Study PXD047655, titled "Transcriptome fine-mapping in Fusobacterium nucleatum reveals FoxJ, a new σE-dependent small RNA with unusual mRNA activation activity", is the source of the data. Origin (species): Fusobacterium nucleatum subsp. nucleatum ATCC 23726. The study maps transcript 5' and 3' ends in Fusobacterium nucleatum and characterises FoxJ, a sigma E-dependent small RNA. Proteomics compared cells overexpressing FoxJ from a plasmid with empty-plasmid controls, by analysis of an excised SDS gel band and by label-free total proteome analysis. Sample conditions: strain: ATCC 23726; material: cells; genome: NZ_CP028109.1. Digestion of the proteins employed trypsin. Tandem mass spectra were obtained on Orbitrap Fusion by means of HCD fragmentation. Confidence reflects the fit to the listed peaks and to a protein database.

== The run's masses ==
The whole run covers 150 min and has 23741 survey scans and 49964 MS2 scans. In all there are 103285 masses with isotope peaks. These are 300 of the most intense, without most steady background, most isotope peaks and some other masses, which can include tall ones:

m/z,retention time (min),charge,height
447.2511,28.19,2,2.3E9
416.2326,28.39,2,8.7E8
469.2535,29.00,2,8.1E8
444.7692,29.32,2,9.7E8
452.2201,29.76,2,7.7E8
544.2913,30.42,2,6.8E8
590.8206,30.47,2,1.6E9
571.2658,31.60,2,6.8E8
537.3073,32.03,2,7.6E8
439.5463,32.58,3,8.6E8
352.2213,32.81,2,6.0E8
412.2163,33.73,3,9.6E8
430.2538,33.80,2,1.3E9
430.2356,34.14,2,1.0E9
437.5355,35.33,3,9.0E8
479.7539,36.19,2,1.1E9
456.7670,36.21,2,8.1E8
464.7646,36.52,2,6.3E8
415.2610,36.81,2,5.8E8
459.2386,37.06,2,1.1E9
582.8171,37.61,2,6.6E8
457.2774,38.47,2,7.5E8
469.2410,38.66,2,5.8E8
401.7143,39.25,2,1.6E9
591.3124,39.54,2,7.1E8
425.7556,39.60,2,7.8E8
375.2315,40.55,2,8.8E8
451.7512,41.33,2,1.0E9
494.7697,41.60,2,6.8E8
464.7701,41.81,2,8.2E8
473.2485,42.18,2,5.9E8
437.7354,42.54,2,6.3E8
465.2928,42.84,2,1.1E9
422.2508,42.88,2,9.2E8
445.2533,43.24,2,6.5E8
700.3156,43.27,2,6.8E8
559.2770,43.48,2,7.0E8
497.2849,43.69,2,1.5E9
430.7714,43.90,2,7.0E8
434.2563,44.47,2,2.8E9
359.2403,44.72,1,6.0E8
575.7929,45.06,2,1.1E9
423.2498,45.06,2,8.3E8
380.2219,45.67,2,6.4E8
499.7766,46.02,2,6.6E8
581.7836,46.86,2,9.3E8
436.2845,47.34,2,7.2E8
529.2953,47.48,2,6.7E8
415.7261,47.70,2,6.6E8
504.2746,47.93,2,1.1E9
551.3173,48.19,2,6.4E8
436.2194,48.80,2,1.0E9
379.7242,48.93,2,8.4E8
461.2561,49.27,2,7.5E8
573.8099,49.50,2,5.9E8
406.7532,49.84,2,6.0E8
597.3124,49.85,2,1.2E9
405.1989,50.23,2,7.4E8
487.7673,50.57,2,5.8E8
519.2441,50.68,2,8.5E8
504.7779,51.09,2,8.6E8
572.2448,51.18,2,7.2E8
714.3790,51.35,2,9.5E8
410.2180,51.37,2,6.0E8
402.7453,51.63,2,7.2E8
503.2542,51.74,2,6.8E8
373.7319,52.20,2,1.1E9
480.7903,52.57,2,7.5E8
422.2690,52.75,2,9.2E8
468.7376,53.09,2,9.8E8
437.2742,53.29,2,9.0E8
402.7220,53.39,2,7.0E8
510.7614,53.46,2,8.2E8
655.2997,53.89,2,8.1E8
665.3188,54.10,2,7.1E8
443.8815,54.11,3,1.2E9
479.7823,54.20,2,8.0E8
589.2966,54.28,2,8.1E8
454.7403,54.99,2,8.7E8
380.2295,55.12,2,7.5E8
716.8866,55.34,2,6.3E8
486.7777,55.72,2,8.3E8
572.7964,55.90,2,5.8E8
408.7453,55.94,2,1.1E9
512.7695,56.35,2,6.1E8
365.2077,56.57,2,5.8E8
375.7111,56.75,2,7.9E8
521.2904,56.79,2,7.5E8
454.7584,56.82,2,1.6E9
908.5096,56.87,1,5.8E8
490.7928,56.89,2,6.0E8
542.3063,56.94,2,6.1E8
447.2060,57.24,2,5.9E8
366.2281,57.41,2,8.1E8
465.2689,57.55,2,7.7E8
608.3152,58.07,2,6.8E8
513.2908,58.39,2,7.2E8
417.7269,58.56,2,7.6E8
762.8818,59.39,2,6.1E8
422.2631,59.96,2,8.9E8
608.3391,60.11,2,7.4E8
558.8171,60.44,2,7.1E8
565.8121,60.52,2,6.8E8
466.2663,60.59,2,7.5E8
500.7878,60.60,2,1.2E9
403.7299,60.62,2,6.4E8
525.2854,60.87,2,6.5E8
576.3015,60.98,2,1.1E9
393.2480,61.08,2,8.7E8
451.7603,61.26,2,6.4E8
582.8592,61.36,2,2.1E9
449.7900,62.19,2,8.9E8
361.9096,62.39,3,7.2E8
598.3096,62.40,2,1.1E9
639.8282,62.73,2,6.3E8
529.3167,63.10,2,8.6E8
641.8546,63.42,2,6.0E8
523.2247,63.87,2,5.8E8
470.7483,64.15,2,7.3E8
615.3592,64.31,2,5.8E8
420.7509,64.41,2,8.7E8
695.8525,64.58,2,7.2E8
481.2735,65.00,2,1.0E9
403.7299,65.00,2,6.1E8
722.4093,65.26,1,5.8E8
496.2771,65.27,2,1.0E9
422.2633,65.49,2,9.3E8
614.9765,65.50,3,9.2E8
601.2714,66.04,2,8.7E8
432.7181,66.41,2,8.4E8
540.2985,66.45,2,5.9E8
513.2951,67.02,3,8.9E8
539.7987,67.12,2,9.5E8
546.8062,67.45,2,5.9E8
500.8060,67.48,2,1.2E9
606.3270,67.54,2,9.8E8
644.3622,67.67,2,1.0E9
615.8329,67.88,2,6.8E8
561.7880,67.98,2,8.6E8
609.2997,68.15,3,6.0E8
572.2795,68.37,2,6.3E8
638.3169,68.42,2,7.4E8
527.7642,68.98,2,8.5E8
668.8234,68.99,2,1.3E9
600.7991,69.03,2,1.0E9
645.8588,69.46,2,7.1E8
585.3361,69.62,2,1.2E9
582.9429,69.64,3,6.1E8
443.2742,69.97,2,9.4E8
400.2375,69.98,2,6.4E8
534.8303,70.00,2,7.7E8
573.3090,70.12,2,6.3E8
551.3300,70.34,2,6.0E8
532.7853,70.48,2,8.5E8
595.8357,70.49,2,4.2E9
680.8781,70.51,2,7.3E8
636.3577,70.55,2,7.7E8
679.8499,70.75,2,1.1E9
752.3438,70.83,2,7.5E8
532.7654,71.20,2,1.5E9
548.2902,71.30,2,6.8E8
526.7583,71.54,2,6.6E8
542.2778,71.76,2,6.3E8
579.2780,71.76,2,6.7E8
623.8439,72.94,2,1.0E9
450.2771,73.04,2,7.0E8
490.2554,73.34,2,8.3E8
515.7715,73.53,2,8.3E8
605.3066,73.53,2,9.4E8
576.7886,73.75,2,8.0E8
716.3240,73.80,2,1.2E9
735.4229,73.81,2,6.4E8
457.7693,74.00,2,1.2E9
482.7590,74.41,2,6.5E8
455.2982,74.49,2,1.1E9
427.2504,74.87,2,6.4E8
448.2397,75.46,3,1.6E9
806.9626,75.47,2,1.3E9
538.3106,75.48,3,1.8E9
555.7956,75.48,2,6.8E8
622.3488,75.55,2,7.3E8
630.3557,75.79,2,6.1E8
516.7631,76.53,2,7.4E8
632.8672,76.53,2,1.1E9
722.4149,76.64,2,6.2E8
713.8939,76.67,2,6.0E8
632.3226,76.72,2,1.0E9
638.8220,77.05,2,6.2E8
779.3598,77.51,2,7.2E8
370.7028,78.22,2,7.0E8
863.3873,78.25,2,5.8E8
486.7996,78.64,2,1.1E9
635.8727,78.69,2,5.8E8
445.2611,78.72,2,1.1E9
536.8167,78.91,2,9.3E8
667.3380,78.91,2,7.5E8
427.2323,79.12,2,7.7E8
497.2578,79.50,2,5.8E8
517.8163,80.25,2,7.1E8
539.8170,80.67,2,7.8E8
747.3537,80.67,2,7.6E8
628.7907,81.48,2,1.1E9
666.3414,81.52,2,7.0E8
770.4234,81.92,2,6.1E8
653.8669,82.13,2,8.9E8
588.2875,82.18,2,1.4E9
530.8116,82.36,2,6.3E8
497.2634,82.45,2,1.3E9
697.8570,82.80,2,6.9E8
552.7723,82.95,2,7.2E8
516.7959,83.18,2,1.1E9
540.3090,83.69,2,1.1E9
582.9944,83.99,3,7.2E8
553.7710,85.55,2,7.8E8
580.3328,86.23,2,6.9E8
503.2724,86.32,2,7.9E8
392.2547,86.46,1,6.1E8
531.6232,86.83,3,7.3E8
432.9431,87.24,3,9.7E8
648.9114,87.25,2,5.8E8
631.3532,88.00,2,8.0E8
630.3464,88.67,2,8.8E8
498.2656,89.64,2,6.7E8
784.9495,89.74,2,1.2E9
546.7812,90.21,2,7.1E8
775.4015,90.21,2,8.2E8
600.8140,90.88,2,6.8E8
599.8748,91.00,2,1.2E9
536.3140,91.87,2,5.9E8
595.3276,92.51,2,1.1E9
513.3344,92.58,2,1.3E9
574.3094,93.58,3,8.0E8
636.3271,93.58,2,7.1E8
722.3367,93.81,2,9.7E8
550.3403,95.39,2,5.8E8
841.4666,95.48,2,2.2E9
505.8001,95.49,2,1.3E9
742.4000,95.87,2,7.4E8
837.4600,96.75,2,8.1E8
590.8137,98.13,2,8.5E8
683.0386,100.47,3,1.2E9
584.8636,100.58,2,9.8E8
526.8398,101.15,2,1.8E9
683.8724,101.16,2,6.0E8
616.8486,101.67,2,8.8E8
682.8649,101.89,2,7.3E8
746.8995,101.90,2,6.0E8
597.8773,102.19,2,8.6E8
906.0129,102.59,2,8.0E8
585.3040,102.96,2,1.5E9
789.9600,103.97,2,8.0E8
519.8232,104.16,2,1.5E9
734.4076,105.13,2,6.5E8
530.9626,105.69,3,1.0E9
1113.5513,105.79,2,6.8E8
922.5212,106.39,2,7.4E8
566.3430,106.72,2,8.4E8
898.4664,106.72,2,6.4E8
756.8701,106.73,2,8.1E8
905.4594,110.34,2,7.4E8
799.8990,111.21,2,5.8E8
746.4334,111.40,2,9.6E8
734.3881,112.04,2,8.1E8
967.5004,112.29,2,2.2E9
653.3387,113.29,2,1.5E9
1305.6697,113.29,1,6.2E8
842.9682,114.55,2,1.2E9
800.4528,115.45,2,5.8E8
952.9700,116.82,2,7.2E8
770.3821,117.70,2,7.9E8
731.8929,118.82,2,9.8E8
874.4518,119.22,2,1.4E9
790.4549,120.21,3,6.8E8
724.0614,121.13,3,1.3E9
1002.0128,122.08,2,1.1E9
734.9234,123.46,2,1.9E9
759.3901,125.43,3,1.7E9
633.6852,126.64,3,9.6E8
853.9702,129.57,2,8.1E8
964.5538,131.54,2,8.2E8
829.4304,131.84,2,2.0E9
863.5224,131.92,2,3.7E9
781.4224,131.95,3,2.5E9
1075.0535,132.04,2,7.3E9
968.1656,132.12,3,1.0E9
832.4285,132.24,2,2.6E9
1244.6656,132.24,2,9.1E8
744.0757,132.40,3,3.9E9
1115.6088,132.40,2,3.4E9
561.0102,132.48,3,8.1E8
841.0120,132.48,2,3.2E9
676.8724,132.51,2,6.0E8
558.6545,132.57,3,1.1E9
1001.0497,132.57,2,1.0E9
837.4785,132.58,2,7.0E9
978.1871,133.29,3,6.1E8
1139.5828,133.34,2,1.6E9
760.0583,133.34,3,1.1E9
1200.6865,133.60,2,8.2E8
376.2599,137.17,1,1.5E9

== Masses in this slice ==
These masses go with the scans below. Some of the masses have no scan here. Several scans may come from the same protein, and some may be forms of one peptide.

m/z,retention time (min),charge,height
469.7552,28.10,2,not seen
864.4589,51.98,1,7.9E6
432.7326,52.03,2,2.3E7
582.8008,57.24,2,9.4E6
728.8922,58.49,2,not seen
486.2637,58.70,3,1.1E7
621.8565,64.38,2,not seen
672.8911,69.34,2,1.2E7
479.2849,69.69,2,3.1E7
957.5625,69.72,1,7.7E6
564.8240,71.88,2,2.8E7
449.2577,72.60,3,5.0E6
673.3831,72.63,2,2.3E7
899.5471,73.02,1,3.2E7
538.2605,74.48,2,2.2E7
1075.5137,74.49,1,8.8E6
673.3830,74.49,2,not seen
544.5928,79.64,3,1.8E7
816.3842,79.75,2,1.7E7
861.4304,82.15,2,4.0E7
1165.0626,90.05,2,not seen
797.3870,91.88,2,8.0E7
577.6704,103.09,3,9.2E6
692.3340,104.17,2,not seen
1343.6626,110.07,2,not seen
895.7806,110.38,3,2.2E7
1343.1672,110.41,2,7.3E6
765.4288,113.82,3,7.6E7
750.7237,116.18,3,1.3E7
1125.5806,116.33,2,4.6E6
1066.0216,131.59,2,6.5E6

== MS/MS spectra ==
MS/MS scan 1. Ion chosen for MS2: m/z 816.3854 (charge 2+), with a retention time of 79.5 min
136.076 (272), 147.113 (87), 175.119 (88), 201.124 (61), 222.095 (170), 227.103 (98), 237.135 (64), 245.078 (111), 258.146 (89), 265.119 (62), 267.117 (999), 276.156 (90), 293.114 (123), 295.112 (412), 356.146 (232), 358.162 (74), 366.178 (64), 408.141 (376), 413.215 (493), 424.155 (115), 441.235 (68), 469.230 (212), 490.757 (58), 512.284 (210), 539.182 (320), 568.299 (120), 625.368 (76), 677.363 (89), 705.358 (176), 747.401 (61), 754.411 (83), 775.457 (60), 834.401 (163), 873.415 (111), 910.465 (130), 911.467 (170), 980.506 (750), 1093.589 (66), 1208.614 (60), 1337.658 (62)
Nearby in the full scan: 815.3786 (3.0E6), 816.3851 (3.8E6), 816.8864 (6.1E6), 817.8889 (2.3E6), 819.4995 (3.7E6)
Interpreted peaks: 136.076 is imm. Y, 147.113 is y1+, 227.103 is int PE, 237.135 is int VH, 245.078 is int ED, 258.146 is y2-H2O+, 265.119 is int YE-CO, 267.117 is a2+, 276.156 is y2+, 293.114 is int YE, 295.112 is b2+, 356.146 is int PEE, 358.162 is int EDI, 366.178 is int VHE, 408.141 is int YED, 413.215 is y3+, 424.155 is b3+, 469.230 is int IPEE, 490.757 is y8++, 512.284 is y4+, 539.182 is b4+, 568.299 is int PEEIV, 625.368 is y5+, 705.358 is int PEEIVH, 754.411 is y6+, 980.506 is y8+, 1093.589 is y9+, 1208.614 is y10+, 1337.658 is y11+
Plausible peptides:
1. MYEDIPEEIVHEK | 99%
Source protein: Peptidase M16 inactive domain protein (HMPREF0397_0164, D5RAC9)

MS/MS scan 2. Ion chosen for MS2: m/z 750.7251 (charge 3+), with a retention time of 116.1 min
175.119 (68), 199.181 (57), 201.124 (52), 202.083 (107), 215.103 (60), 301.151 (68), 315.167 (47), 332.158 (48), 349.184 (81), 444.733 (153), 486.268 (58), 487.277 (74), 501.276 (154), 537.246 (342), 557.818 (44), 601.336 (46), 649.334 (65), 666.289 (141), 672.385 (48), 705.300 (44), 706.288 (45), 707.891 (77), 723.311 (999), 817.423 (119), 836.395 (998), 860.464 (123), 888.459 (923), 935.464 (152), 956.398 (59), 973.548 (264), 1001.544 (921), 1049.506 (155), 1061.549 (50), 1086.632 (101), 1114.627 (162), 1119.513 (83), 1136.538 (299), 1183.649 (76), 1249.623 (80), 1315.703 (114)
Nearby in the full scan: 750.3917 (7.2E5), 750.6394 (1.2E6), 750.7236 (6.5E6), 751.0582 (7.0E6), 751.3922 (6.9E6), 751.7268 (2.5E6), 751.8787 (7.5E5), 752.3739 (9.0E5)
Interpreted peaks: 175.119 is y1+, 201.124 is int IS, 202.083 is int SN, 301.151 is int SNV, 315.167 is int ISN, 332.158 is y3-NH3+, 349.184 is y3+, 444.733 is b8++, 486.268 is b4+, 501.276 is b9++, 537.246 is y5+, 557.818 is b10++, 601.336 is b11++, 649.334 is b5+, 666.289 is y6+, 705.300 is y7-H2O+, 706.288 is y7-NH3+, 707.891 is b13++, 723.311 is y7+, 817.423 is b7+, 836.395 is y8+, 860.464 is a8+, 888.459 is b8+, 935.464 is y9+, 973.548 is a9+, 1001.544 is b9+, 1049.506 is y10+, 1086.632 is a10+, 1114.627 is b10+, 1119.513 is y11-NH3+, 1136.538 is y11+, 1183.649 is b11-H2O+, 1249.623 is y12+, 1315.703 is b12+
Plausible peptides:
1. SELRYPAAIISNVLGEGMSSR | 99%
Source protein: Peptidase M16 inactive domain protein (HMPREF0397_0164, D5RAC9)

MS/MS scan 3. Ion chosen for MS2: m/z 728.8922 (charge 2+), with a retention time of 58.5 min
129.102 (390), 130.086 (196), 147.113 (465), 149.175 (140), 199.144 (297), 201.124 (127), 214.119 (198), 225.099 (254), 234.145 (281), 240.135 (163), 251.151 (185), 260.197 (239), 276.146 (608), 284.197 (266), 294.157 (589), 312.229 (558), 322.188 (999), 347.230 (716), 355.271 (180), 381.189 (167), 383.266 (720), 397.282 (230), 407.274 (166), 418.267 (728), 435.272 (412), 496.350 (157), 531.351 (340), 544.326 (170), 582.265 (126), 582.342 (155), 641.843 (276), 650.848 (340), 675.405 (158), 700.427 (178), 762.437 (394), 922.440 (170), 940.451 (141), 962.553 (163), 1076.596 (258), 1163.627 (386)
Interpreted peaks: 129.102 is a2+, 130.086 is y1-NH3+, 147.113 is y1+, 201.124 is int SI, 225.099 is int HS, 260.197 is y2+, 276.146 is b3-H2O+, 294.157 is b3+, 347.230 is y3+, 381.189 is b4+, 418.267 is y4+, 582.265 is b6+, 641.843 is y13-H2O++, 650.848 is y13++, 675.405 is y7+, 762.437 is y8+, 922.440 is b10-H2O+, 940.451 is b10+, 962.553 is y10+, 1076.596 is y11+, 1163.627 is y12+
Plausible peptides:
1. GVHSNSISGTVASLK | 99%
Source protein: Peptidase M16 inactive domain protein (HMPREF0397_0164, D5RAC9)

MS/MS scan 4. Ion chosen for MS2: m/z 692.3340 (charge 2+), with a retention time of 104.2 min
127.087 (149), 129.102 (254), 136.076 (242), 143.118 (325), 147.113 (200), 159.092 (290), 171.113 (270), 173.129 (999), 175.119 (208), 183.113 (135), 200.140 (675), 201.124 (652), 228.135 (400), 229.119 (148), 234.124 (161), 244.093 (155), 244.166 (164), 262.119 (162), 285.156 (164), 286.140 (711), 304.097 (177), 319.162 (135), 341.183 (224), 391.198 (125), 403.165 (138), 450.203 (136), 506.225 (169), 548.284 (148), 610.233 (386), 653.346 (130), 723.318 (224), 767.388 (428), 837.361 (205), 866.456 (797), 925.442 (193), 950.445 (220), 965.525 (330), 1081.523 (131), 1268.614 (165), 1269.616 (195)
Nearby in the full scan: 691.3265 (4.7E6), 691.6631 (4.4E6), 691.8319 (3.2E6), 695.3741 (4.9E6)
Interpreted peaks: none made
Plausible peptides: no reliable match
Several fragments fit a peptide of similar m/z: IGDMVVNSLMFR (2+), giving 171.113 is b2+, 175.119 is y1+, 286.140 is b3+, 653.346 is y5+, 767.388 is y6+, 866.456 is y7+, 965.525 is y8+, 1268.614 is y11+

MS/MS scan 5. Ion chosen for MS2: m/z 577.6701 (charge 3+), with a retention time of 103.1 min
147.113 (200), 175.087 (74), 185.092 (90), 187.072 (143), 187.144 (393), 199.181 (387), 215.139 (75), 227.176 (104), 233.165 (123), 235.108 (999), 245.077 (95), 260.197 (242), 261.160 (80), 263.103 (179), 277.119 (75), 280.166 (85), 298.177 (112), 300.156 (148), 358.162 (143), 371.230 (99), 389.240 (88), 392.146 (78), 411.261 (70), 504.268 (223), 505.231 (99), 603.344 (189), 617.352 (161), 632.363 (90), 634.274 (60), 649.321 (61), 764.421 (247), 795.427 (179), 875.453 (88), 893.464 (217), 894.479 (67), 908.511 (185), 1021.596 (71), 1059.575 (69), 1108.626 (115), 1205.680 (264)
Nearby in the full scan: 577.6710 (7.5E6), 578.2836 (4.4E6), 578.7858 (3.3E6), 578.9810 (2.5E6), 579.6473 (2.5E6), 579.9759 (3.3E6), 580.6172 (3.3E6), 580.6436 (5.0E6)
Interpreted peaks: 147.113 is y1+, 199.181 is a2+, 227.176 is b2+, 260.197 is y2+, 280.166 is int LPS-H2O, 298.177 is int LPS, 300.156 is int LGE, 358.162 is int DEL, 371.230 is y3-H2O+, 389.240 is y3+, 411.261 is int LPSI, 504.268 is y4+, 603.344 is y10++, 632.363 is y5+, 795.427 is y6+, 908.511 is y7+, 1021.596 is y8+, 1108.626 is y9+, 1205.680 is y10+
Plausible peptides:
1. LLGELPSIIYKDELK | 50%
2. LIGELPSIIYKDELK | 50%
The sequence fits with Ile and with Leu.
Source protein: UPF0758 protein FN0909 (FN0909, Q8RF15)

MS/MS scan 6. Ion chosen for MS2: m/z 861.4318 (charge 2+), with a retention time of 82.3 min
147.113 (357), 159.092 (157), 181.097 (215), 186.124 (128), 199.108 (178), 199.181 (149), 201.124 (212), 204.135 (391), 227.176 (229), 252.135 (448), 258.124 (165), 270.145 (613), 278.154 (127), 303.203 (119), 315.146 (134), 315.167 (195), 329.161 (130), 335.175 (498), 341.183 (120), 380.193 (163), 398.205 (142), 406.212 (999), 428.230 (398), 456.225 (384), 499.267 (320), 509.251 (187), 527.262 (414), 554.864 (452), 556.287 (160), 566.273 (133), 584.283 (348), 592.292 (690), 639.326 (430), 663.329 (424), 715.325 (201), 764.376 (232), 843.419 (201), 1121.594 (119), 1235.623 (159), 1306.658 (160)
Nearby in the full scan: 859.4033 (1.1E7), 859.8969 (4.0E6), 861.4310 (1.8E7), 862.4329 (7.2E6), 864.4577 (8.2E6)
Interpreted peaks: 147.113 is y1+, 186.124 is y2-H2O+, 204.135 is y2+, 315.167 is y3-H2O+, 592.292 is y5-NH3+, 1121.594 is y10+
Plausible peptides:
1. KEVEDLDGLNYLEGK | 60%
Source protein: Glucose-6-phosphate isomerase (pgi, Q8RHH5), if the peptide is right

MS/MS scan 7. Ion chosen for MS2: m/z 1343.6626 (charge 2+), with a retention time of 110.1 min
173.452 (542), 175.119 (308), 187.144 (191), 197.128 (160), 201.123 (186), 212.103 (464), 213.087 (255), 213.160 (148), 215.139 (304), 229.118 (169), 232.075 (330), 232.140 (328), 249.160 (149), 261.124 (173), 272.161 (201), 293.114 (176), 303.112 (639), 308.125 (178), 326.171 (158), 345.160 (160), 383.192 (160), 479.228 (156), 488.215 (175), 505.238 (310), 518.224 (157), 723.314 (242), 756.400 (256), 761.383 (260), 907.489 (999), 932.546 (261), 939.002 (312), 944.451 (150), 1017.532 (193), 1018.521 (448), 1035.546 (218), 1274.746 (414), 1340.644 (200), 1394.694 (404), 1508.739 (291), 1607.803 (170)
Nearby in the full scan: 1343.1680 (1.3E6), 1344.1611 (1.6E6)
Interpreted peaks: 232.075 is b2+, 272.161 is int AIS, 303.112 is b3+, 308.125 is int SGY, 345.160 is int C[Carbamidomethyl]AI, 383.192 is int PGVE, 488.215 is int PFDQ, 723.314 is b7+, 907.489 is y8+, 1017.532 is y9-H2O+, 1018.521 is y9-NH3+, 1035.546 is y9+, 1394.694 is y12+, 1508.739 is y13+, 1607.803 is y14+
Plausible peptides:
1. AC[Carbamidomethyl]AISGYLLEVNPFDQPGVESYKK selected as M+1 | 85%
Source protein: Glucose-6-phosphate isomerase (pgi, Q8RHH5)

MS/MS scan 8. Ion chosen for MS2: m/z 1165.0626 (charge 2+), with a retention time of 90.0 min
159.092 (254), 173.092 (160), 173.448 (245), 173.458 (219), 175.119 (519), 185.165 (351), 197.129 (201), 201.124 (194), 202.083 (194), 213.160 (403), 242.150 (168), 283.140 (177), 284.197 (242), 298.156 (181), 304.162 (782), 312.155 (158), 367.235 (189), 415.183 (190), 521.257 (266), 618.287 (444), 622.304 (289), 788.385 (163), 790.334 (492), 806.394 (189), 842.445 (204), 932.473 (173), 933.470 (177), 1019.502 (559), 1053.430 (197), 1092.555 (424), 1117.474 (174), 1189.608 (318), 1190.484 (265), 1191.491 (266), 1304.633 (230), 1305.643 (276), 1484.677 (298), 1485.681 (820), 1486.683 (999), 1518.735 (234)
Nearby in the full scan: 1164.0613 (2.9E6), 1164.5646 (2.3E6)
Interpreted peaks: none made
Plausible peptides: unassigned

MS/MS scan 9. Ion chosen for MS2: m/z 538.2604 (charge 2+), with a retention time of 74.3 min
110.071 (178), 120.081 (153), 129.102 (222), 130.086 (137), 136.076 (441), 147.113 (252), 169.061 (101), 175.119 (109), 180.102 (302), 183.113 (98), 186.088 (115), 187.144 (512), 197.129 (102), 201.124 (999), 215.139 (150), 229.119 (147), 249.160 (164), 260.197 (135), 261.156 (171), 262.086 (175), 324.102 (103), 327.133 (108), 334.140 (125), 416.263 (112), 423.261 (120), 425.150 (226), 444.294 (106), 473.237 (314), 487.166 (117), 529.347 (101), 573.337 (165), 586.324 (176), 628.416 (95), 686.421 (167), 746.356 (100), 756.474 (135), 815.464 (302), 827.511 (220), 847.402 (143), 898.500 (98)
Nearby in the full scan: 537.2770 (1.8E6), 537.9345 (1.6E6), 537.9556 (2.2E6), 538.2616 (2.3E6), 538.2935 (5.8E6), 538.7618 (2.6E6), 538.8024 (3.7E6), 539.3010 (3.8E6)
Interpreted peaks: 129.102 is y1-H2O+, 130.086 is y1-NH3+, 136.076 is imm. Y, 147.113 is y1+, 201.124 is a2+, 229.119 is b2+, 260.197 is y2+, 423.261 is y3+, 425.150 is int TC[Carbamidomethyl]Y, 487.166 is int C[Carbamidomethyl]YY, 586.324 is y4+, 746.356 is y5+, 847.402 is y6+
Plausible peptides:
1. DLTC[Carbamidomethyl]YYIK | 99%
Source protein: Peptidase M16 inactive domain protein (HMPREF0397_0164, D5RAC9)

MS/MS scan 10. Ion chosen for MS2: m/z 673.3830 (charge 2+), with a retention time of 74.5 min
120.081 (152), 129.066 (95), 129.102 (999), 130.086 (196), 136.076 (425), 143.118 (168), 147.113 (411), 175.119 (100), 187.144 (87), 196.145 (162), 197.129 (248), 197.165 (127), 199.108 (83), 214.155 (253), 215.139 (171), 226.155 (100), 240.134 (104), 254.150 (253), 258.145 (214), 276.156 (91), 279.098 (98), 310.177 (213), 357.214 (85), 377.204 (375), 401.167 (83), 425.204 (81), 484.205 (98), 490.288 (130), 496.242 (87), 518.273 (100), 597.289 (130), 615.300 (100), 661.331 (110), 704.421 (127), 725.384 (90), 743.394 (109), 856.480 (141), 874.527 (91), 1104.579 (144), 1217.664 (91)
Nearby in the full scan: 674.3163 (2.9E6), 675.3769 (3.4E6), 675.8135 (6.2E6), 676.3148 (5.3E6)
Interpreted peaks: 129.102 is y1-H2O+, 130.086 is y1-NH3+, 147.113 is y1+, 258.145 is y2-H2O+, 276.156 is y2+, 357.214 is b3+, 377.204 is y3+, 401.167 is int LDN[Deamidated]G, 490.288 is y4+, 704.421 is y6+, 725.384 is b7-H2O+, 743.394 is b7+, 856.480 is b8+, 874.527 is y8+, 1104.579 is y10+, 1217.664 is y11+
Plausible peptides:
1. KLDN[Deamidated]GITLITEK | 99%
Source protein: Peptidase M16 inactive domain protein (HMPREF0397_0164, D5RAC9)

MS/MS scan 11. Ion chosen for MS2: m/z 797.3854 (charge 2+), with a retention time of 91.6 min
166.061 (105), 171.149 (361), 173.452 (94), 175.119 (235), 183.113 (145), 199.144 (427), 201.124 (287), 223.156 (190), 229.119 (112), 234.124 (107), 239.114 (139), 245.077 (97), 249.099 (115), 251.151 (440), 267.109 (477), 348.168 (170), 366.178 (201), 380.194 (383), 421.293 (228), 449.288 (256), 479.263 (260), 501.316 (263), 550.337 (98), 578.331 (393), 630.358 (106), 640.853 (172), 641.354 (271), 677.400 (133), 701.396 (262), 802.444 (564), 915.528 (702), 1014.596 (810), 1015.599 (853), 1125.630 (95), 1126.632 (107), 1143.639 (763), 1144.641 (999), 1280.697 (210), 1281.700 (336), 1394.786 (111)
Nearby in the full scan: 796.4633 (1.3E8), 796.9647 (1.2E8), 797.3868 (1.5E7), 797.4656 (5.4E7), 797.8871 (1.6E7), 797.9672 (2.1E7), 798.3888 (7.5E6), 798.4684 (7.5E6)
Interpreted peaks: 201.124 is a2+, 229.119 is b2+
Plausible peptides:
1. EVEDLDGLNYLEGK | 60%
Source protein: Glucose-6-phosphate isomerase (pgi, Q8RHH5), if the peptide is right
Probable co-eluting peptide: VVLHEVLTAELAAAR (2+), giving 175.119 is y1+, 199.144 is b2+, 449.288 is b4+, 501.316 is y5+, 578.331 is b5+, 630.358 is y6+, 677.400 is b6+, 701.396 is y7+, 802.444 is y8+, 915.528 is y9+, 1014.596 is y10+, 1143.639 is y11+, 1280.697 is y12+

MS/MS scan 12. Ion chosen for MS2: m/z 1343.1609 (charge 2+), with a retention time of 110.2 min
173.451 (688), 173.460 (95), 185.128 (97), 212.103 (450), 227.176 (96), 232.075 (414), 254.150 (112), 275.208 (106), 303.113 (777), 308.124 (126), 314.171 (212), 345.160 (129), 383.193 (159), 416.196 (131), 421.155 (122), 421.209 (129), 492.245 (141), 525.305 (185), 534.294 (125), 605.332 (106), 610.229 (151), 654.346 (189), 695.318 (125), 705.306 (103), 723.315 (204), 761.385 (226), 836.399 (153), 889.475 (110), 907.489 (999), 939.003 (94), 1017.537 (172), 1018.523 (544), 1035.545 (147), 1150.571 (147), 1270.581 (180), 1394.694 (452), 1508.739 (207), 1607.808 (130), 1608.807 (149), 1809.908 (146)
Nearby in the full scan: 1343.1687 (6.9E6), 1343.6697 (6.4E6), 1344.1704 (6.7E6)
Interpreted peaks: 185.128 is int AI, 212.103 is int NP, 227.176 is int LL, 232.075 is b2+, 254.150 is int PGV, 275.208 is y2+, 303.113 is b3+, 308.124 is int SGY, 345.160 is int C[Carbamidomethyl]AI, 383.193 is int PGVE, 416.196 is b4+, 421.209 is int ISGY, 525.305 is y4+, 654.346 is y5+, 695.318 is a7+, 705.306 is b7-H2O+, 723.315 is b7+, 836.399 is b8+, 889.475 is y8-H2O+, 907.489 is y8+, 1017.537 is y9-H2O+, 1018.523 is y9-NH3+, 1035.545 is y9+, 1150.571 is y10+, 1394.694 is y12+, 1508.739 is y13+, 1607.808 is y14+, 1608.807 is y14+ M+1
Plausible peptides:
1. AC[Carbamidomethyl]AISGYLLEVNPFDQPGVESYKK | 99%
Source protein: Glucose-6-phosphate isomerase (pgi, Q8RHH5)

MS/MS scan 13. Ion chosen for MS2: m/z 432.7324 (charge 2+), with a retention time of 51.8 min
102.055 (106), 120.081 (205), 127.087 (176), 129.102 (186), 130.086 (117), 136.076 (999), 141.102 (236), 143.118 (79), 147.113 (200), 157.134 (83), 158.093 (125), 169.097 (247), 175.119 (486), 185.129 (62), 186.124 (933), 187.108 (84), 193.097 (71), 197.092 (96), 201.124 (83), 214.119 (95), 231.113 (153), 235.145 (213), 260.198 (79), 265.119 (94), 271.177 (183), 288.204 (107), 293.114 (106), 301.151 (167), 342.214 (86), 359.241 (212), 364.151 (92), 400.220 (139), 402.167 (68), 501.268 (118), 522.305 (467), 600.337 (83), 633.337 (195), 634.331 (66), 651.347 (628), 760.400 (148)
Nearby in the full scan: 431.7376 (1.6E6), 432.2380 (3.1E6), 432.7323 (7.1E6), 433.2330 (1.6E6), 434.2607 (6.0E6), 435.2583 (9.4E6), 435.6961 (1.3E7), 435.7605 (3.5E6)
Interpreted peaks: 102.055 is imm. E, 136.076 is imm. Y, 157.134 is int AL-CO, 158.093 is y1-NH3+, 175.119 is y1+, 185.129 is int AL, 186.124 is a2+, 197.092 is b2-NH3+, 214.119 is b2+, 265.119 is int EY-CO, 271.177 is y2-NH3+, 288.204 is y2+, 293.114 is int EY, 342.214 is y3-NH3+, 359.241 is y3+, 364.151 is int EYA, 522.305 is y4+, 633.337 is y5-H2O+, 651.347 is y5+
Plausible peptides:
1. NVEYALR | 99%
Source protein: Peptidase M16 inactive domain protein (HMPREF0397_0164, D5RAC9)

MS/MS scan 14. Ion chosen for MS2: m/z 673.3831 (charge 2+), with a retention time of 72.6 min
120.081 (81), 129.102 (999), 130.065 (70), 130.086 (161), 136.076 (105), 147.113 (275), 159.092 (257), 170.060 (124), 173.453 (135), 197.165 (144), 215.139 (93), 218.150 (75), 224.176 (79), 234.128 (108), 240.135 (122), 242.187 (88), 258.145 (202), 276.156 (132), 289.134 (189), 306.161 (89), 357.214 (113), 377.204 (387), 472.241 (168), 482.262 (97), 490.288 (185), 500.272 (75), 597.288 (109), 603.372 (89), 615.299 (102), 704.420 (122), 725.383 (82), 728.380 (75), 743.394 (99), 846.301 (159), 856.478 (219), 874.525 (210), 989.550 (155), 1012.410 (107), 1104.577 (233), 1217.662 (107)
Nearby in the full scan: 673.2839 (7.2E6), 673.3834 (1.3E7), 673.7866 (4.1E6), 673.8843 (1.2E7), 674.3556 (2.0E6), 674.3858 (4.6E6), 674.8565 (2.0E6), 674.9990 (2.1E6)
The same precursor as scan 10, but 2 min earlier. The peaks in common include scan 10's y1+, y2+, y3+, y4+, y6+, y8+, y10+ and y11+.
Interpreted peaks: 129.102 is y1-H2O+, 130.086 is y1-NH3+, 147.113 is y1+, 215.139 is int IT, 224.176 is b2-H2O+, 242.187 is b2+, 258.145 is y2-H2O+, 276.156 is y2+, 357.214 is b3+, 377.204 is y3+, 472.241 is b4+, 490.288 is y4+, 603.372 is y5+, 704.420 is y6+, 725.383 is b7-H2O+, 743.394 is b7+, 856.478 is b8+, 874.525 is y8+, 989.550 is y9+, 1104.577 is y10+, 1217.662 is y11+
Plausible peptides:
1. KLDN[Deamidated]GITLITEK | 99%
Source protein: Peptidase M16 inactive domain protein (HMPREF0397_0164, D5RAC9)

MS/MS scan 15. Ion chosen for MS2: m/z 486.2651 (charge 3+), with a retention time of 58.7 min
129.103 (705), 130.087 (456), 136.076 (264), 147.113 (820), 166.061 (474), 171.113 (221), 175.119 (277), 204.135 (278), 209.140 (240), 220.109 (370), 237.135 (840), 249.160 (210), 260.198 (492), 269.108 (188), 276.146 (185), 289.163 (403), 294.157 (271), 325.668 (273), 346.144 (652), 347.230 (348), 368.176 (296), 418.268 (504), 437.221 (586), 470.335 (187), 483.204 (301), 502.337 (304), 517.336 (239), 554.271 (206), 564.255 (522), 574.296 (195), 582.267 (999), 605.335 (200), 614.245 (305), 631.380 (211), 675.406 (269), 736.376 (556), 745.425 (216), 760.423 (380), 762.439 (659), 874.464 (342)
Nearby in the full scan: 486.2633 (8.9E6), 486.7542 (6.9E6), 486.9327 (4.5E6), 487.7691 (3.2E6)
Same neutral mass as scan 3, in a different charge state and at about the same time. Recurring here: that scan's b3+, b6+, y1+, y2+, y3+, y4+, y7+ and y8+.
Interpreted peaks: 129.103 is a2+, 130.087 is y1-NH3+, 147.113 is y1+, 171.113 is int VA, 209.140 is int VH-CO, 237.135 is int VH, 260.198 is y2+, 276.146 is b3-H2O+, 294.157 is b3+, 347.230 is y3+, 418.268 is y4+, 517.336 is y5+, 554.271 is a6+, 564.255 is b6-H2O+, 582.267 is b6+, 675.406 is y7+, 762.439 is y8+
Plausible peptides:
1. GVHSNSISGTVASLK | 99%
Source protein: Peptidase M16 inactive domain protein (HMPREF0397_0164, D5RAC9)

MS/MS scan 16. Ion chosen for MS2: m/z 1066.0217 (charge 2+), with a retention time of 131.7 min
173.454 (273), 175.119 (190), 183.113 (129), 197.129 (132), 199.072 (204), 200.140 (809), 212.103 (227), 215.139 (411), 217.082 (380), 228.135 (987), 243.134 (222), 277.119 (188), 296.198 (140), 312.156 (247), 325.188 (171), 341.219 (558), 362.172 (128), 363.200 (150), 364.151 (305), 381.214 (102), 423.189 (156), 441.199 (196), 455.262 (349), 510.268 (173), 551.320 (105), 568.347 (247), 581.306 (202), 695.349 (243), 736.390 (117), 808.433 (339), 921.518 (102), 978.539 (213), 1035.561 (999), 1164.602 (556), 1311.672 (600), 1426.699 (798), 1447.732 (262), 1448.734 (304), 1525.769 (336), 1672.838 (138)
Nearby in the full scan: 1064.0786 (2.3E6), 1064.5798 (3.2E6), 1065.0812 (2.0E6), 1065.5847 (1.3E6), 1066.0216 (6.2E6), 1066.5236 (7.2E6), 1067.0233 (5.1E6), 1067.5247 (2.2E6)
Interpreted peaks: 175.119 is y1+, 199.072 is int SE-H2O, 200.140 is int LN-CO, 215.139 is a2+, 217.082 is int SE, 228.135 is int LN, 243.134 is b2+, 277.119 is int EF, 312.156 is b3-H2O+, 341.219 is int ILN, 362.172 is int FVD, 363.200 is y3+, 364.151 is int SEF, 441.199 is b4-H2O+, 510.268 is y4+, 581.306 is y5+, 695.349 is y6+, 808.433 is y7+, 921.518 is y8+, 978.539 is y9+, 1035.561 is y10+, 1164.602 is y11+, 1311.672 is y12+, 1426.699 is y13+, 1525.769 is y14+, 1672.838 is y15+
Plausible peptides:
1. EISEFVDFEGGILNAFTSR | 99%
Source protein: Peptidase M16 inactive domain protein (HMPREF0397_0164, D5RAC9)

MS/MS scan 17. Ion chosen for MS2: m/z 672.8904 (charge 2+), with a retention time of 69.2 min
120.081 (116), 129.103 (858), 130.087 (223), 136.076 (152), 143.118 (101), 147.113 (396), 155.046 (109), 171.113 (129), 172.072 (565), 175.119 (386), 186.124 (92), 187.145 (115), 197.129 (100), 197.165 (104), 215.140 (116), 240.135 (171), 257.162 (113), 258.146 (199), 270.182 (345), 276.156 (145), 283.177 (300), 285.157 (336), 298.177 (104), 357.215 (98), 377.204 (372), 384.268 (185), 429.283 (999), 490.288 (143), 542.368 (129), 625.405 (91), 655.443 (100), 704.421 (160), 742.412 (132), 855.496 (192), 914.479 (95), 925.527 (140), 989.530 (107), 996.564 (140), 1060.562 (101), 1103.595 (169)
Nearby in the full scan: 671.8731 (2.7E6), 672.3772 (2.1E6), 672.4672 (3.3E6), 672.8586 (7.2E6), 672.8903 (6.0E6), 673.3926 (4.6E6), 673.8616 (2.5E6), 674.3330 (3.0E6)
Against scan 10, this peptide measures about 0.99 Da lighter. Shared peaks include that scan's b3+, y1+, y2+, y3+, y4+ and y6+. Moved by the same mass: scan 10's b7+ to 742.412, b8+ to 855.496, y10+ to 1103.595.
Interpreted peaks: 129.103 is y1-H2O+, 130.087 is y1-NH3+, 147.113 is y1+, 258.146 is y2-H2O+, 276.156 is y2+, 357.215 is b3+, 377.204 is y3+, 490.288 is y4+, 704.421 is y6+, 742.412 is b7+, 855.496 is b8+, 1103.595 is y10+
Plausible peptides:
1. KLDNGITLITEK | 99%
Source protein: Peptidase M16 inactive domain protein (HMPREF0397_0164, D5RAC9)
Probable co-eluting peptide: GNLANWM[Oxidation]IPGKK (2+), giving 172.072 is b2+, 285.157 is b3+, 429.283 is y4+, 542.368 is y5+, 989.530 is y8+, 1060.562 is y9+

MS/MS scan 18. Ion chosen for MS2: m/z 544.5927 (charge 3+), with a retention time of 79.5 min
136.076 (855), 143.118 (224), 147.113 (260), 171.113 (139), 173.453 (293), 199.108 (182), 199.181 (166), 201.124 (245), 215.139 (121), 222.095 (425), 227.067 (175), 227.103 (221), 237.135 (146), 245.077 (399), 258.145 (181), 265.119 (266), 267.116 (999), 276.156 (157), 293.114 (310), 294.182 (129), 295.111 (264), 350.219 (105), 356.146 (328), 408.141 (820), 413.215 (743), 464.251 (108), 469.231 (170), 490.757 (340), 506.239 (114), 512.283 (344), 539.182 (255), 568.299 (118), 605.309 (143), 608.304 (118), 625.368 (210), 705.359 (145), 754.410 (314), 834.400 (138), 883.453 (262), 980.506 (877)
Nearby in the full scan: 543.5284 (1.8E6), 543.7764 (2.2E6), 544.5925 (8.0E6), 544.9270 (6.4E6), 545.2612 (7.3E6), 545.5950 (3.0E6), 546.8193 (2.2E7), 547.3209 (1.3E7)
Same neutral mass as scan 1, at another charge and at about the same time. Recurring here: scan 1's y1+, y2+, y3+, y4+, y5+, y6+, y8+ and y8++.
Interpreted peaks: 136.076 is imm. Y, 147.113 is y1+, 199.108 is int PE-CO, 227.067 is int ED-H2O, 227.103 is int PE, 237.135 is int VH, 245.077 is int ED, 258.145 is y2-H2O+, 265.119 is int YE-CO, 267.116 is a2+, 276.156 is y2+, 293.114 is int YE, 295.111 is b2+, 350.219 is int IVH, 356.146 is int PEE, 408.141 is int YED, 413.215 is y3+, 469.231 is int IPEE, 490.757 is y8++, 512.283 is y4+, 539.182 is b4+, 568.299 is int PEEIV, 625.368 is y5+, 705.359 is int PEEIVH, 754.410 is y6+, 883.453 is y7+, 980.506 is y8+
Plausible peptides:
1. MYEDIPEEIVHEK | 99%
Source protein: Peptidase M16 inactive domain protein (HMPREF0397_0164, D5RAC9)

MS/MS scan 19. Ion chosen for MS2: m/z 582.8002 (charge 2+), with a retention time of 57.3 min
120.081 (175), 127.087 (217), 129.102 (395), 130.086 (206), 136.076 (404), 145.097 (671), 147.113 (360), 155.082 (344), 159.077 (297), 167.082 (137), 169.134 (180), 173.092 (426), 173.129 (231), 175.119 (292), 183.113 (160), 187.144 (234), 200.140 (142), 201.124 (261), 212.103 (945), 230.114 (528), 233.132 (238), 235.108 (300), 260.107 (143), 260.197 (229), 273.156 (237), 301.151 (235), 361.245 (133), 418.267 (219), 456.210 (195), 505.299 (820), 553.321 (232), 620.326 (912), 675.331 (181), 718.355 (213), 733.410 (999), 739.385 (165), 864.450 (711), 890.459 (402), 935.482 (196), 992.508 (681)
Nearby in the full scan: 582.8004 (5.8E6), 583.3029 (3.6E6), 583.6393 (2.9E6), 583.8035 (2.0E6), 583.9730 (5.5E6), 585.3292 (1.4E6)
Interpreted peaks: 129.102 is y1-H2O+, 130.086 is y1-NH3+, 145.097 is a2+, 147.113 is y1+, 155.082 is b2-H2O+, 159.077 is int TG, 173.092 is b2+, 212.103 is b3-H2O+, 230.114 is b3+, 260.107 is int GAM, 260.197 is y2+, 273.156 is a4+, 301.151 is b4+, 361.245 is y3+, 418.267 is y4+, 505.299 is y5+, 620.326 is y6+, 733.410 is y7+, 864.450 is y8+, 935.482 is y9+, 992.508 is y10+
Plausible peptides:
1. ATGAMLDSGTLK | 99%
Source protein: Uncharacterized protein (HMPREF0397_1063, D5RCX8)

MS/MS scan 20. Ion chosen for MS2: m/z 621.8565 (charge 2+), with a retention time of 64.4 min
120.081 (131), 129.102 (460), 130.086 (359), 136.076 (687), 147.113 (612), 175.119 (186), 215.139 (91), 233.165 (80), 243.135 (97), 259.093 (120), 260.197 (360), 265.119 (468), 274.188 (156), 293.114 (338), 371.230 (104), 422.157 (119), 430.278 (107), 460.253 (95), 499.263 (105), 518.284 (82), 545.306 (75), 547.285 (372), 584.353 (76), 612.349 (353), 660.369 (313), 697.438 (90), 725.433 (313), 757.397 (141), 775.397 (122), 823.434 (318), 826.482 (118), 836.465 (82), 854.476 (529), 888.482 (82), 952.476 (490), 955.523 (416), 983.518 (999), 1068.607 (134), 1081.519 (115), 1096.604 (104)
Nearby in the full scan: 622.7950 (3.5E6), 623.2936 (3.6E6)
Interpreted peaks: 129.102 is y1-H2O+, 130.086 is y1-NH3+, 147.113 is y1+, 215.139 is int IE-CO, 243.135 is int IE, 259.093 is int EE, 260.197 is y2+, 371.230 is y3-H2O+, 499.263 is b4+, 518.284 is y4+, 584.353 is a5+, 612.349 is b5+, 697.438 is a6+, 725.433 is b6+, 826.482 is a7+, 836.465 is b7-H2O+, 854.476 is b7+, 955.523 is a8+, 983.518 is b8+, 1068.607 is a9+, 1096.604 is b9+
Plausible peptides:
1. ERNVIIEEIK | 99%
Source protein: Peptidase M16 inactive domain protein (HMPREF0397_0164, D5RAC9)
Probable co-eluting peptide: YEEYLSGEVR (2+), giving 175.119 is y1+, 274.188 is y2+, 293.114 is b2+, 422.157 is b3+, 460.253 is y4+, 547.285 is y5+, 660.369 is y6+, 823.434 is y7+, 952.476 is y8+, 1081.519 is y9+

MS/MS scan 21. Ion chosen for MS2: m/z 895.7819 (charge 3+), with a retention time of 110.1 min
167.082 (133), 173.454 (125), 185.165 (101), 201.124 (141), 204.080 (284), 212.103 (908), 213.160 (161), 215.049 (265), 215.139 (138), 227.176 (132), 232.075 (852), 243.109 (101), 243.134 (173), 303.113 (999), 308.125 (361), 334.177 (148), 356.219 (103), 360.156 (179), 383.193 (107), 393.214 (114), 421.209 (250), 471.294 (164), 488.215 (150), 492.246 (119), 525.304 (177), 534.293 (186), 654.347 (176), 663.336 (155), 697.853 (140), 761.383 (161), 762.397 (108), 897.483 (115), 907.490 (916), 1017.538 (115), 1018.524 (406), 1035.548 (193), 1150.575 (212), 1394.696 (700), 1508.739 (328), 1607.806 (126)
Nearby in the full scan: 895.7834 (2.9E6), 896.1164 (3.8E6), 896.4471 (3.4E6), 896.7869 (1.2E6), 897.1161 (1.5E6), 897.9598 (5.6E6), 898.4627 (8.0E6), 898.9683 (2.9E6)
The same neutral mass as scan 12, at another charge and at about the same time. The peaks in common include scan 12's y4+, y5+, y8+, y9+, y10+, y12+, y13+ and y14+.
Interpreted peaks: 201.124 is int IS, 204.080 is a2+, 212.103 is int NP, 215.139 is int LE-CO, 227.176 is int LL, 232.075 is b2+, 243.134 is int LE, 303.113 is b3+, 308.125 is int SGY, 334.177 is int GYL, 356.219 is int LLE, 360.156 is int PFD, 383.193 is int PGVE, 421.209 is int ISGY, 488.215 is int PFDQ, 525.304 is y4+, 654.347 is y5+, 697.853 is y12++, 907.490 is y8+, 1017.538 is y9-H2O+, 1018.524 is y9-NH3+, 1035.548 is y9+, 1150.575 is y10+, 1394.696 is y12+, 1508.739 is y13+, 1607.806 is y14+
Plausible peptides:
1. AC[Carbamidomethyl]AISGYLLEVNPFDQPGVESYKK | 90%
Source protein: Glucose-6-phosphate isomerase (pgi, Q8RHH5)

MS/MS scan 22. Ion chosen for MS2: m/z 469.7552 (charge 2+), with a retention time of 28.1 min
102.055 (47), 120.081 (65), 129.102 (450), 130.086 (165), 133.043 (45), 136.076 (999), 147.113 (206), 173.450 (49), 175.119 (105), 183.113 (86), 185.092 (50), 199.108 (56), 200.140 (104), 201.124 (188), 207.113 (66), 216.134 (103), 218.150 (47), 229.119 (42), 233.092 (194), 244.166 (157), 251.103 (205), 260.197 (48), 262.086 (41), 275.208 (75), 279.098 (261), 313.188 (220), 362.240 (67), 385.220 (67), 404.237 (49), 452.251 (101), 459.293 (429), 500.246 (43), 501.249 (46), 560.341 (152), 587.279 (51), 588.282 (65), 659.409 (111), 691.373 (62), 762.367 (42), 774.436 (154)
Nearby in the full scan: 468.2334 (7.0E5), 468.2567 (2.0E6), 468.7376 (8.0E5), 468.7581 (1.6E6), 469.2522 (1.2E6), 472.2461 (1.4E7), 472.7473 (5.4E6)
Interpreted peaks: 129.102 is y1-H2O+, 130.086 is y1-NH3+, 136.076 is imm. Y, 147.113 is y1+, 183.113 is int VT-H2O, 185.092 is int PS, 199.108 is int TP, 201.124 is int VT, 216.134 is int SK, 251.103 is a2+, 275.208 is y2+, 279.098 is b2+, 313.188 is int PSK, 362.240 is y3+, 459.293 is y4+, 560.341 is y5+, 659.409 is y6+, 774.436 is y7+
Plausible peptides:
1. YDVTPSKK selected as M+1 | 99%
Source protein: Uncharacterized protein (HMPREF0397_1063, D5RCX8)

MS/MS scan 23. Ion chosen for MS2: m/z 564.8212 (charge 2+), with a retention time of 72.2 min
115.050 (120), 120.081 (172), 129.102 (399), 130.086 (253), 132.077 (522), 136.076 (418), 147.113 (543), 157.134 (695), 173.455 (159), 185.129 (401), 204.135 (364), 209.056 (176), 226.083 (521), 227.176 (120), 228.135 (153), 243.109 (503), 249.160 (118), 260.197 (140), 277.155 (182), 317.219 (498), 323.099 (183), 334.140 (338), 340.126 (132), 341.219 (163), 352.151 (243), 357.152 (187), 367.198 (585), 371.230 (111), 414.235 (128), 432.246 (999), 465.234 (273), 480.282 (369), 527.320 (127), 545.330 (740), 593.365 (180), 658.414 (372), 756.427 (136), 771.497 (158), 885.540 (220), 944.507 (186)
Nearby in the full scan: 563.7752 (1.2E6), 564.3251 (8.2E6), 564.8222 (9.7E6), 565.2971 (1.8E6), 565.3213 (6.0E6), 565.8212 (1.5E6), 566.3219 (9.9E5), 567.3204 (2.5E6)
Interpreted peaks: 129.102 is y1-H2O+, 130.086 is y1-NH3+, 136.076 is imm. Y, 147.113 is y1+, 157.134 is a2+, 185.129 is b2+, 204.135 is y2+, 334.140 is int STY-H2O, 352.151 is int STY, 367.198 is y3+, 465.234 is int STYI, 480.282 is y4+, 593.365 is y5+, 756.427 is y6+, 944.507 is y8+
Plausible peptides:
1. LASTYIIYGK | 99%
Source protein: Peptidase M16 inactive domain protein (HMPREF0397_0164, D5RAC9)

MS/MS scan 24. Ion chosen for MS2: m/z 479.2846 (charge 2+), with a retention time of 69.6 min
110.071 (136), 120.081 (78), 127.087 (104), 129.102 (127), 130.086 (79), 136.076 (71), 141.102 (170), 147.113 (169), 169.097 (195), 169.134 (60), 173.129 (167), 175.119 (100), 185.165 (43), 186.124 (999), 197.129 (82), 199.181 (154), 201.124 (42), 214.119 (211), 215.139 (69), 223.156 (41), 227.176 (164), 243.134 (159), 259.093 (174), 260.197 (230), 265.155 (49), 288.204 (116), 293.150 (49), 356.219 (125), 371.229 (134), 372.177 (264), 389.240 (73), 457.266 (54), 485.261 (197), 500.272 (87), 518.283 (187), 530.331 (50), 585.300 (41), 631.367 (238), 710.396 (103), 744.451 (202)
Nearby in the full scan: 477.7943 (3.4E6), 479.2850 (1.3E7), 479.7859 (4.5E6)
Against scan 20, the neutral mass is about 285.14 Da lighter. The peaks in common include that scan's y1+, y2+ and y4+. Moved by the same mass: scan 20's b4+ to 214.119 (b2+ here).
Interpreted peaks: 129.102 is y1-H2O+, 130.086 is y1-NH3+, 147.113 is y1+, 186.124 is a2+, 199.181 is int II-CO, 214.119 is b2+, 215.139 is int IE-CO, 227.176 is int II, 243.134 is int IE, 259.093 is int EE, 260.197 is y2+, 356.219 is int IIE, 371.229 is y3-H2O+, 372.177 is int IEE, 389.240 is y3+, 485.261 is int IIEE, 500.272 is y4-H2O+, 518.283 is y4+, 631.367 is y5+, 744.451 is y6+
Plausible peptides:
1. NVIIEEIK | 99%
Source protein: Peptidase M16 inactive domain protein (HMPREF0397_0164, D5RAC9)

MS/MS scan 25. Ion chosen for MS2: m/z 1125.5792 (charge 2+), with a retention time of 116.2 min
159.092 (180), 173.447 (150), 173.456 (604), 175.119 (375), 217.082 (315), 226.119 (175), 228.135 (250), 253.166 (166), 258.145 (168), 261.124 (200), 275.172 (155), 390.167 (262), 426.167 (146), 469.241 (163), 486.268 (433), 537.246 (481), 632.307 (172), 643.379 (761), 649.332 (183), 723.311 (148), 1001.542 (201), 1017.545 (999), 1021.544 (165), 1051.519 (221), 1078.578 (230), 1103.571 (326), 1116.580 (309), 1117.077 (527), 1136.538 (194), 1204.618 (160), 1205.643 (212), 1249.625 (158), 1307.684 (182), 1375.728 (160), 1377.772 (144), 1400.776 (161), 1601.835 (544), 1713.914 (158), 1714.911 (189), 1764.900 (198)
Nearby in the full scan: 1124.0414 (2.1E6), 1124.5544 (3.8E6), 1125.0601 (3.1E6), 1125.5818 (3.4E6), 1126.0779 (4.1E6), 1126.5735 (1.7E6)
The same neutral mass as scan 2, in a different charge state and at about the same time. Shared peaks include that scan's b4+, b5+, b9+, y1+, y5+, y7+, y11+ and y12+.
Interpreted peaks: 175.119 is y1+, 217.082 is b2+, 261.124 is int YP, 469.241 is b4-NH3+, 486.268 is b4+, 537.246 is y5+, 632.307 is b5-NH3+, 649.332 is b5+, 723.311 is y7+, 1001.542 is b9+, 1017.545 is y19++, 1116.580 is precursor-H2O++, 1117.077 is precursor-NH3++, 1136.538 is y11+, 1249.625 is y12+, 1601.835 is y16+, 1713.914 is b16+, 1714.911 is b16+ M+1, 1764.900 is y17+
Plausible peptides:
1. SELRYPAAIISNVLGEGMSSR | 90%
Source protein: Peptidase M16 inactive domain protein (HMPREF0397_0164, D5RAC9)

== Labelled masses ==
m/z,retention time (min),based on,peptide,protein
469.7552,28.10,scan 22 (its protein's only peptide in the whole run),YDVTPSKK selected as M+1,Uncharacterized protein (D5RCX8) (rests on one peptide)
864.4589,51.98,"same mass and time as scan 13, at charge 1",NVEYALR,Peptidase M16 inactive domain protein (D5RAC9)
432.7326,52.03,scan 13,NVEYALR,Peptidase M16 inactive domain protein (D5RAC9)
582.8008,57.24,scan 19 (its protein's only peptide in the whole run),ATGAMLDSGTLK,Uncharacterized protein (D5RCX8) (rests on one peptide)
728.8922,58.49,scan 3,GVHSNSISGTVASLK,Peptidase M16 inactive domain protein (D5RAC9)
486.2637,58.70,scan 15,GVHSNSISGTVASLK,Peptidase M16 inactive domain protein (D5RAC9)
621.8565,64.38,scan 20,ERNVIIEEIK,Peptidase M16 inactive domain protein (D5RAC9)
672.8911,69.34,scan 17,KLDNGITLITEK,Peptidase M16 inactive domain protein (D5RAC9)
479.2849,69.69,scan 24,NVIIEEIK,Peptidase M16 inactive domain protein (D5RAC9)
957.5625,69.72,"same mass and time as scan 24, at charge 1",NVIIEEIK,Peptidase M16 inactive domain protein (D5RAC9)
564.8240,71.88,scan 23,LASTYIIYGK,Peptidase M16 inactive domain protein (D5RAC9)
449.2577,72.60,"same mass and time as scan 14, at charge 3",KLDN[Deamidated]GITLITEK,Peptidase M16 inactive domain protein (D5RAC9)
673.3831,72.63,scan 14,KLDN[Deamidated]GITLITEK,Peptidase M16 inactive domain protein (D5RAC9)
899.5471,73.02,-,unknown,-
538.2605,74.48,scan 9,DLTC[Carbamidomethyl]YYIK,Peptidase M16 inactive domain protein (D5RAC9)
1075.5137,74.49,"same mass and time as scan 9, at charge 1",DLTC[Carbamidomethyl]YYIK,Peptidase M16 inactive domain protein (D5RAC9)
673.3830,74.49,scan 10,KLDN[Deamidated]GITLITEK,Peptidase M16 inactive domain protein (D5RAC9)
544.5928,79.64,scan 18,MYEDIPEEIVHEK,Peptidase M16 inactive domain protein (D5RAC9)
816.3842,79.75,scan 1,MYEDIPEEIVHEK,Peptidase M16 inactive domain protein (D5RAC9)
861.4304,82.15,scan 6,KEVEDLDGLNYLEGK (uncertain),"pgi, if the peptide is right"
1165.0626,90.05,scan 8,unknown,-
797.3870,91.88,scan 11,EVEDLDGLNYLEGK (uncertain),"pgi, if the peptide is right"
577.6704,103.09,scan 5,LLGELPSIIYKDELK (I or L uncertain),FN0909
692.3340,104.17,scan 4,unknown,-
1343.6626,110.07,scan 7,AC[Carbamidomethyl]AISGYLLEVNPFDQPGVESYKK selected as M+1,pgi
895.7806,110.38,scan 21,AC[Carbamidomethyl]AISGYLLEVNPFDQPGVESYKK,pgi
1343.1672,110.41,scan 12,AC[Carbamidomethyl]AISGYLLEVNPFDQPGVESYKK,pgi
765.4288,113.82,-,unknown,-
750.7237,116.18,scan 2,SELRYPAAIISNVLGEGMSSR,Peptidase M16 inactive domain protein (D5RAC9)
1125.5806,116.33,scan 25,SELRYPAAIISNVLGEGMSSR,Peptidase M16 inactive domain protein (D5RAC9)
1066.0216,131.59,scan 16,EISEFVDFEGGILNAFTSR,Peptidase M16 inactive domain protein (D5RAC9)

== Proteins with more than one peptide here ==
- Scans 1, 2, 3, 9, 10, 13, 14, 15, 16, 17, 18, 20, 23, 24 and 25: 10 peptides of Peptidase M16 inactive domain protein (HMPREF0397_0164, D5RAC9). These scans cover residues 8-19, 65-91, 121-165, 251-271 and 359-368 of its 408 residues.
- Scans 19 and 22: 2 peptides of Uncharacterized protein (HMPREF0397_1063, D5RCX8). These scans cover residues 37-44 and 145-156 of its 219 residues.